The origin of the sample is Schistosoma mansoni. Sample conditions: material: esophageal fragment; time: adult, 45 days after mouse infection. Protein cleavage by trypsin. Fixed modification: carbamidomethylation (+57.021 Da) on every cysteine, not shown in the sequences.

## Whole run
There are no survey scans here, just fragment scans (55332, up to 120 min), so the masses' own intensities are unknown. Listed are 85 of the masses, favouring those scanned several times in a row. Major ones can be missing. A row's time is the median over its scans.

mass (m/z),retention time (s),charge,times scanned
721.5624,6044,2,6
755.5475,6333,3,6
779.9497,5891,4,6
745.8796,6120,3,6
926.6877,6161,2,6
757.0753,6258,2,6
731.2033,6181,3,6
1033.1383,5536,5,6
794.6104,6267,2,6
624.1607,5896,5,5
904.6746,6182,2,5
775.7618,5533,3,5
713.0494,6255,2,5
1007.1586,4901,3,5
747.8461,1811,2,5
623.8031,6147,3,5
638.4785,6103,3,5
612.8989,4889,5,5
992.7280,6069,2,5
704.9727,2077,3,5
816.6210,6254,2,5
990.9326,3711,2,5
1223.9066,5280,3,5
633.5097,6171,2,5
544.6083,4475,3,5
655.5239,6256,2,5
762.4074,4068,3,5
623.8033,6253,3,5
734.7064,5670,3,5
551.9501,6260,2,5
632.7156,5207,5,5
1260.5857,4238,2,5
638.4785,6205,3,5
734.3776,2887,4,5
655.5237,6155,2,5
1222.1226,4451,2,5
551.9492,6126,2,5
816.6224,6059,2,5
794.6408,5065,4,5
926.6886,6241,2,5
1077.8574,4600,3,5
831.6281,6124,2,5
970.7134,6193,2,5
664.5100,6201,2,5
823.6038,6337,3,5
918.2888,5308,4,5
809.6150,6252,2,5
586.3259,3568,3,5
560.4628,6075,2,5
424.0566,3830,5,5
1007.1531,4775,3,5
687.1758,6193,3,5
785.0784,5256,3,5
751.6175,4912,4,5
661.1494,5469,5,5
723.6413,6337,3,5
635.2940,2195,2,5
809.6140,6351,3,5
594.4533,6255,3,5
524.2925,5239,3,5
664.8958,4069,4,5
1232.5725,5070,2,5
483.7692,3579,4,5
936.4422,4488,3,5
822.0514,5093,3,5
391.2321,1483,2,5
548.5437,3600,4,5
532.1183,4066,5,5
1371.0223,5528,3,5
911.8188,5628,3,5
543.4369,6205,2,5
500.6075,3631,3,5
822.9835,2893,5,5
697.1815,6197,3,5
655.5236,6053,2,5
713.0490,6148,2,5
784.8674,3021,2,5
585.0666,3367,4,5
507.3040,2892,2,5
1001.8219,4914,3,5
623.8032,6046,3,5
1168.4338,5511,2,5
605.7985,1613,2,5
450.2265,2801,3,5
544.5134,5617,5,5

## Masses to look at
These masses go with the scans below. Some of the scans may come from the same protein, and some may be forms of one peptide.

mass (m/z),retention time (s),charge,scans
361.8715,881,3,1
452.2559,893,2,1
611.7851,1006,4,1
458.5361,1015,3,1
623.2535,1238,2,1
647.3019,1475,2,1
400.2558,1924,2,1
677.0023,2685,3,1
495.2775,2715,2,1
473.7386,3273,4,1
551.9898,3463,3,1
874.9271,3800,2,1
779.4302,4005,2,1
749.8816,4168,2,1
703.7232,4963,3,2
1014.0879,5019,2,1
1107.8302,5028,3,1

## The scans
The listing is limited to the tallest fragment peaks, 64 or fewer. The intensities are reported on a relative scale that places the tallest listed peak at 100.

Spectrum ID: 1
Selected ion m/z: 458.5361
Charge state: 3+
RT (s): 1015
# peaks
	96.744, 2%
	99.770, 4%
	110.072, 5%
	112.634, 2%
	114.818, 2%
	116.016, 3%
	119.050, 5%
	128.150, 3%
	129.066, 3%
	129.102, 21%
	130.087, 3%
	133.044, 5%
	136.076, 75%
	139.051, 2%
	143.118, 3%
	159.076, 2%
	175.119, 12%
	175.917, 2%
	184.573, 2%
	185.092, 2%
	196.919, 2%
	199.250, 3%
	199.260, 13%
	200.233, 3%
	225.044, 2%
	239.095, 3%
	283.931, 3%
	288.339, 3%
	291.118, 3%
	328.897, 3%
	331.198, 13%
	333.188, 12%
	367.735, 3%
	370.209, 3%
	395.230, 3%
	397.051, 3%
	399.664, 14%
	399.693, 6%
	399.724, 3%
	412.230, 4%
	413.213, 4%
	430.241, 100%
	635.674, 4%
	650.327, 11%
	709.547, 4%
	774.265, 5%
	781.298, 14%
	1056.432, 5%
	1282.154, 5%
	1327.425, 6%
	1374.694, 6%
Proposed sequence: KTCSSCGYPSAR
Match probability: 90%
From: Large ribosomal subunit protein eL37 (RPL37, O44125)
Identified fragments: immonium C(cam) (133.044), immonium Y (136.076), int SA (159.076), y1 (175.119), int PS (185.092), y3 (333.188), y4-H2O (412.230), y4-NH3 (413.213), y4 (430.241), y6 (650.327), b7 (781.298)

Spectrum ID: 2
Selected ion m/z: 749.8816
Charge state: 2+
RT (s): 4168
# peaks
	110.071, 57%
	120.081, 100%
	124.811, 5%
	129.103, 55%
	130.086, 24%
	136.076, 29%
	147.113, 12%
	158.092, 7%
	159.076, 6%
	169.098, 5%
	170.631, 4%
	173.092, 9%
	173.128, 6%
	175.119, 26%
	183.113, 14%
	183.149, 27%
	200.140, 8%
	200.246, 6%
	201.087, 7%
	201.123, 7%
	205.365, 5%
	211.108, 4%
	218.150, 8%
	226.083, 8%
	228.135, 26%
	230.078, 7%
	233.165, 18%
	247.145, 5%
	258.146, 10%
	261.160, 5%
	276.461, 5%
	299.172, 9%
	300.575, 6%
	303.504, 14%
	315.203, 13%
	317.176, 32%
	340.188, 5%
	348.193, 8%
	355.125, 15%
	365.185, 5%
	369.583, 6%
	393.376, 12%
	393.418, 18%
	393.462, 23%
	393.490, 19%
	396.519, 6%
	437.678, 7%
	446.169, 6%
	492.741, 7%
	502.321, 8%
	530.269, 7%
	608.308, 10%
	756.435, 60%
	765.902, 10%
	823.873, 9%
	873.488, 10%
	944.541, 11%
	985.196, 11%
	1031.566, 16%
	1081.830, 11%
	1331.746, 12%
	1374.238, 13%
Proposed sequence: (pyro)-QNELSAEEILLEK
Match probability: 85%
Could also be: other - 15%
From: Large ribosomal subunit protein mL43 (A0A3Q0KE90)
Identified fragments: y1-H2O (129.103), y1-NH3 (130.086), y1 (147.113), b2 (226.083), y2-H2O (258.146), b3 (355.125), y4 (502.321), y7 (873.488), y8 (944.541), y9 (1031.566)

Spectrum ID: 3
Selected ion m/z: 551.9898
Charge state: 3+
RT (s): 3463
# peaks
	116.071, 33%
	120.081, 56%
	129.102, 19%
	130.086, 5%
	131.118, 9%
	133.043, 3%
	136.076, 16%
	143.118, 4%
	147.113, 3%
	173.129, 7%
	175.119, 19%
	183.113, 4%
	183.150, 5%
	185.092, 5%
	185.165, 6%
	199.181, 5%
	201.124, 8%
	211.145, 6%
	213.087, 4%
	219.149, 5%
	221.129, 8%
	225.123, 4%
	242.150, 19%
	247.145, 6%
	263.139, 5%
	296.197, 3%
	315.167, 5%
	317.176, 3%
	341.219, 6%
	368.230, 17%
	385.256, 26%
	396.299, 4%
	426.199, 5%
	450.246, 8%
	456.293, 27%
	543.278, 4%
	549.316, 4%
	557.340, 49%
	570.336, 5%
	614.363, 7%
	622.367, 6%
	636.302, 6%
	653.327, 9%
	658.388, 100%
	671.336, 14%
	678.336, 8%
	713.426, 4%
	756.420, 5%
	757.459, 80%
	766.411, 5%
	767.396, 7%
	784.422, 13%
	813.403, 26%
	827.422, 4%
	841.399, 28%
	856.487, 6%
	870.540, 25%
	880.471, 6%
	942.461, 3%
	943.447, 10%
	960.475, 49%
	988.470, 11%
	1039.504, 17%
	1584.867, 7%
Proposed sequence: no reliable match

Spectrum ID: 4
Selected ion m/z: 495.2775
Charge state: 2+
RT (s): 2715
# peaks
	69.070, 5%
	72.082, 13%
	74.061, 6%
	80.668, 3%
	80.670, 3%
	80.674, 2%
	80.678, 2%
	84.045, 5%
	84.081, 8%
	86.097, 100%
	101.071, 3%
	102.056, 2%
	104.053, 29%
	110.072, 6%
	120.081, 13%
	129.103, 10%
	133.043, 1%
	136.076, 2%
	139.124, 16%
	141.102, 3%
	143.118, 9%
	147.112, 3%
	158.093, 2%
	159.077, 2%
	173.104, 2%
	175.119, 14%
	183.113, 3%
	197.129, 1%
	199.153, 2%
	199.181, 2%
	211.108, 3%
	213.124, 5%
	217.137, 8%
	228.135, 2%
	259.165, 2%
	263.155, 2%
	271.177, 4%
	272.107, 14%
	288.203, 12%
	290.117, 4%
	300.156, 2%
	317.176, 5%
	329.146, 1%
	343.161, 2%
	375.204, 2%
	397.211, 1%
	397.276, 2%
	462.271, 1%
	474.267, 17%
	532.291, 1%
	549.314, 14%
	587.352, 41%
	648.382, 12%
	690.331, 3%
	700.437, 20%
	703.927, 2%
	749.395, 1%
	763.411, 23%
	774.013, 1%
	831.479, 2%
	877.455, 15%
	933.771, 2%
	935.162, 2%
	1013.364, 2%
Proposed sequence: ASMIIGEIR
Match probability: 99%
From: dynamin GTPase (G4V9Q0)
Identified fragments: immonium E-H2O (84.045), immonium L/I (86.097), immonium E (102.056), immonium M (104.053), y1-NH3 (158.093), b2 (159.077), y1 (175.119), y2-NH3 (271.177), b3-H2O (272.107), y2 (288.203), b3 (290.117), int IGE (300.156), y4 (474.267), y5 (587.352), y6 (700.437), y7 (831.479)
Further peaks fit a co-eluting peptide: INDVNFLR (2+), giving b2 (228.135), b3 (343.161), y4 (549.314), y5 (648.382), y6 (763.411), y7 (877.455)

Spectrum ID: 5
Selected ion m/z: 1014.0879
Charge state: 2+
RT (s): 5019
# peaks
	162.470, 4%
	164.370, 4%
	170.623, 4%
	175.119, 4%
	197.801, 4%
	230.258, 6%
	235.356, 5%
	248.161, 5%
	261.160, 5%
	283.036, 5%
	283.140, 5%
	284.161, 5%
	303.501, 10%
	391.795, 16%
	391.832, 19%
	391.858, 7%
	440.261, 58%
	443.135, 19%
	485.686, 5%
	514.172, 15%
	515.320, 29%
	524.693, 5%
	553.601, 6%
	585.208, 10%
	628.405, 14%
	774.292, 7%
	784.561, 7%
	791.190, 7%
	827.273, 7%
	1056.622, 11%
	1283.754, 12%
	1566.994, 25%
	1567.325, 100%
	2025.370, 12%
Proposed sequence: IFSPSVLNLTLVDLPGITK
Match probability: 90%
From: dynamin GTPase (G4V9Q0)
Identified fragments: y2 (248.161), b2 (261.160), y5 (515.320), y6 (628.405), y10 (1056.622), y12 (1283.754)

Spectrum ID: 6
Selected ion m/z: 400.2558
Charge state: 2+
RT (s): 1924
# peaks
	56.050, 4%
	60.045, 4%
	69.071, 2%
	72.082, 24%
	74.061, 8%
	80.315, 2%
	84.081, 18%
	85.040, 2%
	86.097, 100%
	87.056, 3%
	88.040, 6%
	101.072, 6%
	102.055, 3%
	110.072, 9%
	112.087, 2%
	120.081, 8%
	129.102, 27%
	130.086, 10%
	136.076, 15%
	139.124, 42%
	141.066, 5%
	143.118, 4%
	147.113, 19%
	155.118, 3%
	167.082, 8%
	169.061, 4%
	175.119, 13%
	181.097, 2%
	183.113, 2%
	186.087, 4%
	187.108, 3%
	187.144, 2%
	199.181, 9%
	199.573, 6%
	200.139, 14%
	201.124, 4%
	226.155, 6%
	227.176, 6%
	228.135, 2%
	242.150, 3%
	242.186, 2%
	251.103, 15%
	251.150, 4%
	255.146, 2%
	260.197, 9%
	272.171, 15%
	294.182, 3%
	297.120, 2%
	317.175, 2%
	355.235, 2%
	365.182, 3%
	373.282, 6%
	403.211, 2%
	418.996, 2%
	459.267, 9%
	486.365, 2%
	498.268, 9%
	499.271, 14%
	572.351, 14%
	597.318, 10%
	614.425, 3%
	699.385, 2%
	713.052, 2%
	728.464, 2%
Proposed sequence: ANQLLLK
Match probability: 50%
Could also be: ANQLLIK - 50%
I/L variants: identical fragment masses.
From: Transcription initiation factor TFIID subunit 1 (A0A5K4FC91)
Identified fragments (first sequence): immonium K-NH3 (84.081), immonium L/I (86.097), immonium N (87.056), immonium Q (101.072), y1-H2O (129.102), y1-NH3 (130.086), y1 (147.113), b2-NH3 (169.061), b2 (186.087), y2-H2O (242.186), y2 (260.197), b3-NH3 (297.120), int QLL (355.235), y3 (373.282), y4 (486.365), y5 (614.425), y6 (728.464)

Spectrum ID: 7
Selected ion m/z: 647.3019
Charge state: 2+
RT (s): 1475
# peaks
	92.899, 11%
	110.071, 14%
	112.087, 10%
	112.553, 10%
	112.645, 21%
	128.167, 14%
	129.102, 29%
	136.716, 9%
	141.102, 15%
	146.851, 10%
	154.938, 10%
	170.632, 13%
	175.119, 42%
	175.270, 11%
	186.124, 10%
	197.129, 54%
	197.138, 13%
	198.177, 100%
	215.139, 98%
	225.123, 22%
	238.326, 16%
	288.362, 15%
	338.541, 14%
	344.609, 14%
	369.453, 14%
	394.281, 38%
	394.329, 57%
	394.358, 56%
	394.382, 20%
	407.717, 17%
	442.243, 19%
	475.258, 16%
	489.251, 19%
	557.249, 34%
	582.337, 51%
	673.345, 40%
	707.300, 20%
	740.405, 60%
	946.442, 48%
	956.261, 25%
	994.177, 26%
Proposed sequence: no confident match

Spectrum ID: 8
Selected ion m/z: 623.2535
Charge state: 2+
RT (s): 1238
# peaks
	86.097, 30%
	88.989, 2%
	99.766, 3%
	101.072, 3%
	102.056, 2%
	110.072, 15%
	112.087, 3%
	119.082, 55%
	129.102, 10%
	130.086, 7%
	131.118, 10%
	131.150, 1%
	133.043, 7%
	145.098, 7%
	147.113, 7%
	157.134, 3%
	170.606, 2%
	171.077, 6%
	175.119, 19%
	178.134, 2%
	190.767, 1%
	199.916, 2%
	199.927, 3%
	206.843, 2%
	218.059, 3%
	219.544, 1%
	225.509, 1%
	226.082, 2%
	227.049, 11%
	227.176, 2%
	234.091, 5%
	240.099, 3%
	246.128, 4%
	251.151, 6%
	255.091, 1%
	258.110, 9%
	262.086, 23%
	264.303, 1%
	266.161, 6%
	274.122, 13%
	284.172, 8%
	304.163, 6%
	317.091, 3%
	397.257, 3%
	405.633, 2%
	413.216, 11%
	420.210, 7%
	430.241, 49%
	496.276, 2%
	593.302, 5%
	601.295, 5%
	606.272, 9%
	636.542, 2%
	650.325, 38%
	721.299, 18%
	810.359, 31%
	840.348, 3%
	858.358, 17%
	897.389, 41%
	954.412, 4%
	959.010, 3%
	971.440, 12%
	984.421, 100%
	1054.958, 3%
Against scan 1, this peptide measures about 128.09 Da lighter. Recurring here: that scan's y1, y4 and y6.
Proposed sequence: TCSSCGYPSAR
Match probability: 99%
From: Large ribosomal subunit protein eL37 (RPL37, O44125)
Identified fragments: immonium R-NH3 (112.087), immonium C(cam) (133.043), y1 (175.119), int CG (218.059), a2 (234.091), b2 (262.086), y4-NH3 (413.216), y4 (430.241), y5 (593.302), y6 (650.325), y7 (810.359), y8 (897.389), y9 (984.421)
Further peaks fit a co-eluting peptide: ICLHDGESGEK (2+), giving y1 (147.113), b2 (274.122), y4 (420.210), y6 (606.272), y7 (721.299), y8 (858.358), y9 (971.440)

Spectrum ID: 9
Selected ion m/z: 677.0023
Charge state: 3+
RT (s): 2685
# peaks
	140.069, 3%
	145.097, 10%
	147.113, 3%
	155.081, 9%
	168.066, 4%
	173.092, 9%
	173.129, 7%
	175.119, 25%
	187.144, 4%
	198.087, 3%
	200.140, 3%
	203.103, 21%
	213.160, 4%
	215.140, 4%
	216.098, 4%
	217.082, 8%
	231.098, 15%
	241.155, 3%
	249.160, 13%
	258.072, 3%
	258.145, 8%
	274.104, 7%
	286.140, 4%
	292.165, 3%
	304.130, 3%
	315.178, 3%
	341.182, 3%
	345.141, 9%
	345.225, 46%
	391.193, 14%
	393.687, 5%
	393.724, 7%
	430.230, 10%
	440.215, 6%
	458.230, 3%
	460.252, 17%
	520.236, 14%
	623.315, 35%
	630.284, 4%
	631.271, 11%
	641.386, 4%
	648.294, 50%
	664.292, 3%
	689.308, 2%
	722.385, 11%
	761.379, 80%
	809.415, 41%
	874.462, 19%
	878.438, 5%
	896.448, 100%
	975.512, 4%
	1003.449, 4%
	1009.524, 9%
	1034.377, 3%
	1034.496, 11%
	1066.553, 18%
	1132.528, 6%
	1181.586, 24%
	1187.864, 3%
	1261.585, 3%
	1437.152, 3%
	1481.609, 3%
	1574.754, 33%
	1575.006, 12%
Proposed sequence: LYKQDEYNTLLQESER
Match probability: 90%
From: dynamin GTPase (G4V9Q0)
Identified fragments: y1 (175.119), a2 (249.160), int QES (345.141), y3 (391.193), y4 (520.236), y5-H2O (630.284), y5-NH3 (631.271), y5 (648.294), y6 (761.379), y7 (874.462), y8 (975.512)

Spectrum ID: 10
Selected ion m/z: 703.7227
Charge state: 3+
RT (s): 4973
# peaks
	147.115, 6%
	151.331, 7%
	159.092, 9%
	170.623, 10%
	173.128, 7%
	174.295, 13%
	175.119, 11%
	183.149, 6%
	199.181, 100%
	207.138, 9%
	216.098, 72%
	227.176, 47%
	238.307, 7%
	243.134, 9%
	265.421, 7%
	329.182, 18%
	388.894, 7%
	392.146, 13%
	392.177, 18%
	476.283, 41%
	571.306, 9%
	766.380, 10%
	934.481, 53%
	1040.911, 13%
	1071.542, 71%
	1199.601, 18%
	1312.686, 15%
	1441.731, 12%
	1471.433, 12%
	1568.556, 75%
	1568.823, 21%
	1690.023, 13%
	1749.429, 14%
Proposed sequence: LISQILELQHTLEDLSTR
Match probability: 90%
From: Short coiled-coil protein (A0A5K4F3J3)
Identified fragments: y1 (175.119), a2 (199.181), int SQ (216.098), b2 (227.176), int LE (243.134), int ISQ (329.182), y4 (476.283), y8 (934.481), y9 (1071.542), y10 (1199.601), y11 (1312.686), y12 (1441.731)

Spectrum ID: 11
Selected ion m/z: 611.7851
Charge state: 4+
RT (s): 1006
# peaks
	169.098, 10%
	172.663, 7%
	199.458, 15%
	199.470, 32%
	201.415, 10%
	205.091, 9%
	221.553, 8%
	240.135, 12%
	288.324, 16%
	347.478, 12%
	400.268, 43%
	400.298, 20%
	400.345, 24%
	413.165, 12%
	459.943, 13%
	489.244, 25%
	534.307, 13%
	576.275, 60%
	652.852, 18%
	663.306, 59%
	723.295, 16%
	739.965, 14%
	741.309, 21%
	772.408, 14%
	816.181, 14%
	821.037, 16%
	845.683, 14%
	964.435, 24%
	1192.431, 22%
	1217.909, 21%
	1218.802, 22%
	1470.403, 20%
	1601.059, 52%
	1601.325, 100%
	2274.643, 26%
Proposed sequence: none found

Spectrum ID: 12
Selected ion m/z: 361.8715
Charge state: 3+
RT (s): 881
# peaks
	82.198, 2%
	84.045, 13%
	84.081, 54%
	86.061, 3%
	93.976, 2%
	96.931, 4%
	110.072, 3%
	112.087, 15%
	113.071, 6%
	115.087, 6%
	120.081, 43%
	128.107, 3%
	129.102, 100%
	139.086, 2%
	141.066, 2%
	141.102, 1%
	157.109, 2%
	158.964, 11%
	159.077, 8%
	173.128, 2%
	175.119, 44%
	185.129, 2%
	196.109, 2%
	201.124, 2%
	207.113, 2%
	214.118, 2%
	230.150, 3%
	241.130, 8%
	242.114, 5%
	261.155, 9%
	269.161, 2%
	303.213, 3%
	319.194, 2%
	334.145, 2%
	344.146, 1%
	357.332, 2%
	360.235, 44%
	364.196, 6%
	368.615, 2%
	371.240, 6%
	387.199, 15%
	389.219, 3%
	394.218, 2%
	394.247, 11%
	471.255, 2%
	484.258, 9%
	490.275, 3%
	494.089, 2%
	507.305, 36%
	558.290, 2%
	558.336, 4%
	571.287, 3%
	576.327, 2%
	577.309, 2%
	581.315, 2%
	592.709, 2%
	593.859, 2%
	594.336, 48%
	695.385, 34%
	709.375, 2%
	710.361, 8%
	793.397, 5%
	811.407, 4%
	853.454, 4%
Proposed sequence: TKGTTSFGKR isolated at M+1
Match probability: 98%
From: Large ribosomal subunit protein eL37 (RPL37, O44125)
Identified fragments: immonium K-NH3 (84.081), immonium R-NH3 (112.087), immonium F (120.081), int GT-H2O (141.066), y1-H2O (157.109), int GT (159.077), y1 (175.119), b2 (230.150), b3-H2O (269.161), y2 (303.213), y3 (360.235), b5-H2O (471.255), y4-NH3 (490.275), y4 (507.305), b6-H2O (558.290), y5-H2O (576.327), y5-NH3 (577.309), y5 (594.336), y6 (695.385), y8 (853.454)

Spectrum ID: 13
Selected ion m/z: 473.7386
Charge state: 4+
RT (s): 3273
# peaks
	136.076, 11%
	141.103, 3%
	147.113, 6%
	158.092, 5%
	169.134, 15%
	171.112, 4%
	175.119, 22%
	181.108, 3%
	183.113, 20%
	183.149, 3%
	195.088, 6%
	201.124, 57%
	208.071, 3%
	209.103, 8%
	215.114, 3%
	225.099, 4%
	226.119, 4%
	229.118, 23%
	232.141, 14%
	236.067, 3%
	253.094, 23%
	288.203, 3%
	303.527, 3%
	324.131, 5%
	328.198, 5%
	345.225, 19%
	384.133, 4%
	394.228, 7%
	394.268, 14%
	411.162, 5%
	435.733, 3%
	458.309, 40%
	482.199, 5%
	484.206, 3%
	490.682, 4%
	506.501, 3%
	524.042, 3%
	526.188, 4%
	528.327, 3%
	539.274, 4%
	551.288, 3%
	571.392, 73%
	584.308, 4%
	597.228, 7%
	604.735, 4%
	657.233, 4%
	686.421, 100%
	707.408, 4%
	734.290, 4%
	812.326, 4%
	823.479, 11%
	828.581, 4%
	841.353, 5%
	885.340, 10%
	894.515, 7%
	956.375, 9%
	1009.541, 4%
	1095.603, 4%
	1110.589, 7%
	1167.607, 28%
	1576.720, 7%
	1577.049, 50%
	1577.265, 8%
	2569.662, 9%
Proposed sequence: LDLMDHGTDAHDLLLGR
Match probability: 99%
From: dynamin GTPase (G4V9Q0)
Identified fragments: y1-NH3 (158.092), int LG (171.112), y1 (175.119), int AH-CO (181.108), int HG (195.088), a2 (201.124), int AH (209.103), y2-NH3 (215.114), int DH-CO (225.099), b2 (229.118), y2 (232.141), int DH (253.094), int DAH (324.131), y3-NH3 (328.198), y3 (345.225), int MDH (384.133), int DHGT (411.162), y4 (458.309), y5 (571.392), y11^2 (584.308), y6 (686.421), y7 (823.479), y8 (894.515), y9 (1009.541), y10 (1110.589), y11 (1167.607)

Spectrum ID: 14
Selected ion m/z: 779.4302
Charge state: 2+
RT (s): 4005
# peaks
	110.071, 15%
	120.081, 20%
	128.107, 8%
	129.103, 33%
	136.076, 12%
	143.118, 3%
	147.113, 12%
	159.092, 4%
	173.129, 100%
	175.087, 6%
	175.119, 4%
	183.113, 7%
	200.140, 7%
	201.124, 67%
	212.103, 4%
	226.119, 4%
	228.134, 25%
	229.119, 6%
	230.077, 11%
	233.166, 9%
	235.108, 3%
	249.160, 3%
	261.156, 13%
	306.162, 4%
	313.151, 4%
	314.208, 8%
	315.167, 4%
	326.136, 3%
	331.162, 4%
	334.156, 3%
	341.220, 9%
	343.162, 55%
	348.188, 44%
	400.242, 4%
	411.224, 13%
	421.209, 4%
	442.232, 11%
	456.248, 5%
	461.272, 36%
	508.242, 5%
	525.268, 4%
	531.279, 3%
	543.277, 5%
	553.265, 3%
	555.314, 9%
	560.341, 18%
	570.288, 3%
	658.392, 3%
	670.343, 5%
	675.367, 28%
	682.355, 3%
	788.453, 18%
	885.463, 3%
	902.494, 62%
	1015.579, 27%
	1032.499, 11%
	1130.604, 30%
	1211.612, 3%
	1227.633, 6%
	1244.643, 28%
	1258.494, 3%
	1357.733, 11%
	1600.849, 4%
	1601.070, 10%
Proposed sequence: SILNDINLDVISNK
Match probability: 99%
From: Putative pdz domain containing protein (G4VC85)
Identified fragments: y1-H2O (129.103), y1 (147.113), a2 (173.129), b2-H2O (183.113), int LN-CO (200.140), b2 (201.124), int LN (228.134), int DI (229.119), int ND (230.077), y2 (261.156), b3 (314.208), int ISN (315.167), y3-NH3 (331.162), int ILN (341.220), int LND (343.162), y3 (348.188), b4-NH3 (411.224), int NLDV (442.232), int ILND (456.248), y4 (461.272), b5-H2O (525.268), b5 (543.277), y5 (560.341), y6 (675.367), y7 (788.453), y8-NH3 (885.463), y8 (902.494), y9 (1015.579), y10 (1130.604), y11-NH3 (1227.633), y11 (1244.643), y12 (1357.733)

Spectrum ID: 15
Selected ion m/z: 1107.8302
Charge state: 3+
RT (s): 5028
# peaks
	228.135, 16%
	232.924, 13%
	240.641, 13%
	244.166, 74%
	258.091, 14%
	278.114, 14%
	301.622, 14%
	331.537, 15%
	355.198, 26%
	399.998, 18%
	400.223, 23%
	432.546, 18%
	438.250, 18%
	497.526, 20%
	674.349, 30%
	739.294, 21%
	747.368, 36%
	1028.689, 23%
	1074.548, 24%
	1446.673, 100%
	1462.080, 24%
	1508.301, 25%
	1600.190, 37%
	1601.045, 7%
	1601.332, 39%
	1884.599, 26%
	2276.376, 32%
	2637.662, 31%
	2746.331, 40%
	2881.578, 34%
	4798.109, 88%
Proposed sequence: LNYEQVICGGTESFYNPCDWTLMGLEPK
Match probability: 60%
Could also be: other - 40%
From: N-acetyltransferase domain-containing protein (A0A5K4F2M1), if the peptide is right
Identified fragments: b2 (228.135), y2 (244.166), y3-H2O (355.198), y6 (674.349), b6 (747.368), y12 (1446.673)

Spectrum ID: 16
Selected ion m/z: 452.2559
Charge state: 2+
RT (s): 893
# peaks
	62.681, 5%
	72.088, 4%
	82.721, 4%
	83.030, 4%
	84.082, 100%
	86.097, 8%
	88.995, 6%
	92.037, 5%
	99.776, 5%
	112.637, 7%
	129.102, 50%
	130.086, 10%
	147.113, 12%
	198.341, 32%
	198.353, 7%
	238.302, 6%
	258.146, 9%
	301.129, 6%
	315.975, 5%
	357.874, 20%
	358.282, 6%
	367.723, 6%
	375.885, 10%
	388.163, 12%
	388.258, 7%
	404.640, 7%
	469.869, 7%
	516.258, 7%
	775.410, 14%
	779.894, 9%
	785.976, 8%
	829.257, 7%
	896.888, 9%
Proposed sequence: KSYHIQK
Match probability: 90%
From: Large ribosomal subunit protein eL37 (RPL37, O44125)
Identified fragments: immonium K-NH3 (84.082), immonium L/I (86.097), y1-H2O (129.102), y1-NH3 (130.086), y1 (147.113), y2-NH3 (258.146), y3 (388.258), b4 (516.258), y6 (775.410)

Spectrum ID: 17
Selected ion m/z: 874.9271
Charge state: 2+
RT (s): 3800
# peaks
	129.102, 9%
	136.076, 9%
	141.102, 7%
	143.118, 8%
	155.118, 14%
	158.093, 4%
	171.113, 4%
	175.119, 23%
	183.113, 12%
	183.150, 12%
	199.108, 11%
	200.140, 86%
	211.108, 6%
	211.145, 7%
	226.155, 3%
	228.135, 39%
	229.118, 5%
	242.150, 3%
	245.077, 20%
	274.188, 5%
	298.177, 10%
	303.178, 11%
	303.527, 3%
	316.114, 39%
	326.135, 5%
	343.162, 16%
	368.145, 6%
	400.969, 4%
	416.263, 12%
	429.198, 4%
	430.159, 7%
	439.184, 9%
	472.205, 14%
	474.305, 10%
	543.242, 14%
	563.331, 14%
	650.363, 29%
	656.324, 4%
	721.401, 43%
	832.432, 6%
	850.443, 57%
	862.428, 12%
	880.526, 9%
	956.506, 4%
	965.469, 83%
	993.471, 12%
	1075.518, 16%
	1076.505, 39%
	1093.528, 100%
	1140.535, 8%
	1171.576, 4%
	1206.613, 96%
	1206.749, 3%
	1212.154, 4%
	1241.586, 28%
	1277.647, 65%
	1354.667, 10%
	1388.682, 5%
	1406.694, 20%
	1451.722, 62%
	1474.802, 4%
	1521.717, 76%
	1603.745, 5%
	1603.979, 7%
Proposed sequence: NIDEALQDEASFLQR
Match probability: 99%
From: dynamin GTPase (G4V9Q0)
Identified fragments: y1-NH3 (158.093), y1 (175.119), a2 (200.140), b2-NH3 (211.108), b2 (228.135), int ID (229.118), int LQ (242.150), int DE (245.077), y2 (303.178), int DEA (316.114), b3-NH3 (326.135), b3 (343.162), y3 (416.263), int IDEA (429.198), b4 (472.205), b5 (543.242), y4 (563.331), y5 (650.363), b6 (656.324), y6 (721.401), y7-H2O (832.432), y7 (850.443), y8 (965.469), y9-H2O (1075.518), y9-NH3 (1076.505), y9 (1093.528), y10 (1206.613), y11 (1277.647), y12-H2O (1388.682), y12 (1406.694), y13 (1521.717)
Further peaks fit a co-eluting peptide: TPVPITFMGTDDSIVR (2+), giving b2 (199.108), y2 (274.188), b3 (298.177), y4 (474.305), y8 (862.428), y9 (993.471), y10 (1140.535), y11 (1241.586), y12 (1354.667), y13 (1451.722)

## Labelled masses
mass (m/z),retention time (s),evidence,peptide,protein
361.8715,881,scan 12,TKGTTSFGKR isolated at M+1,RPL37
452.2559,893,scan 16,KSYHIQK,RPL37
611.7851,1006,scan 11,unknown,-
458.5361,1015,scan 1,KTCSSCGYPSAR,RPL37
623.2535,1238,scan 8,TCSSCGYPSAR,RPL37
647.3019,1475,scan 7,unknown,-
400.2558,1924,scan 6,ANQLLLK (I or L uncertain),Transcription initiation factor TFIID subunit 1 (A0A5K4FC91)
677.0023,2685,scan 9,LYKQDEYNTLLQESER,dynamin GTPase (G4V9Q0)
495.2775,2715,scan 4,ASMIIGEIR,dynamin GTPase (G4V9Q0)
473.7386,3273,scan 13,LDLMDHGTDAHDLLLGR,dynamin GTPase (G4V9Q0)
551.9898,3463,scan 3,unknown,-
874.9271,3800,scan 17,NIDEALQDEASFLQR,dynamin GTPase (G4V9Q0)
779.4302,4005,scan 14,SILNDINLDVISNK,Putative pdz domain containing protein (G4VC85)
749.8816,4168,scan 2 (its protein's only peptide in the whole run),(pyro)-QNELSAEEILLEK,Large ribosomal subunit protein mL43 (A0A3Q0KE90) (rests on one peptide)
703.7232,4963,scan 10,LISQILELQHTLEDLSTR,Short coiled-coil protein (A0A5K4F3J3)
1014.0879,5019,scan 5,IFSPSVLNLTLVDLPGITK,dynamin GTPase (G4V9Q0)
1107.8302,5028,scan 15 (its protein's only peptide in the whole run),LNYEQVICGGTESFYNPCDWTLMGLEPK (uncertain),"N-acetyltransferase domain-containing protein (A0A5K4F2M1), if the peptide is right (rests on one peptide)"

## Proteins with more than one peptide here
- Scans 1, 8, 12 and 16: 4 peptides of Large ribosomal subunit protein eL37 (RPL37, O44125). These scans cover residues 2-11 and 25-43 of its 88 residues.
- Scans 4, 5, 9, 13 and 17: 5 peptides of dynamin GTPase (G4V9Q0). These scans cover residues 132-150, 215-231, 255-269, 643-658 and 676-684 of its 689 residues.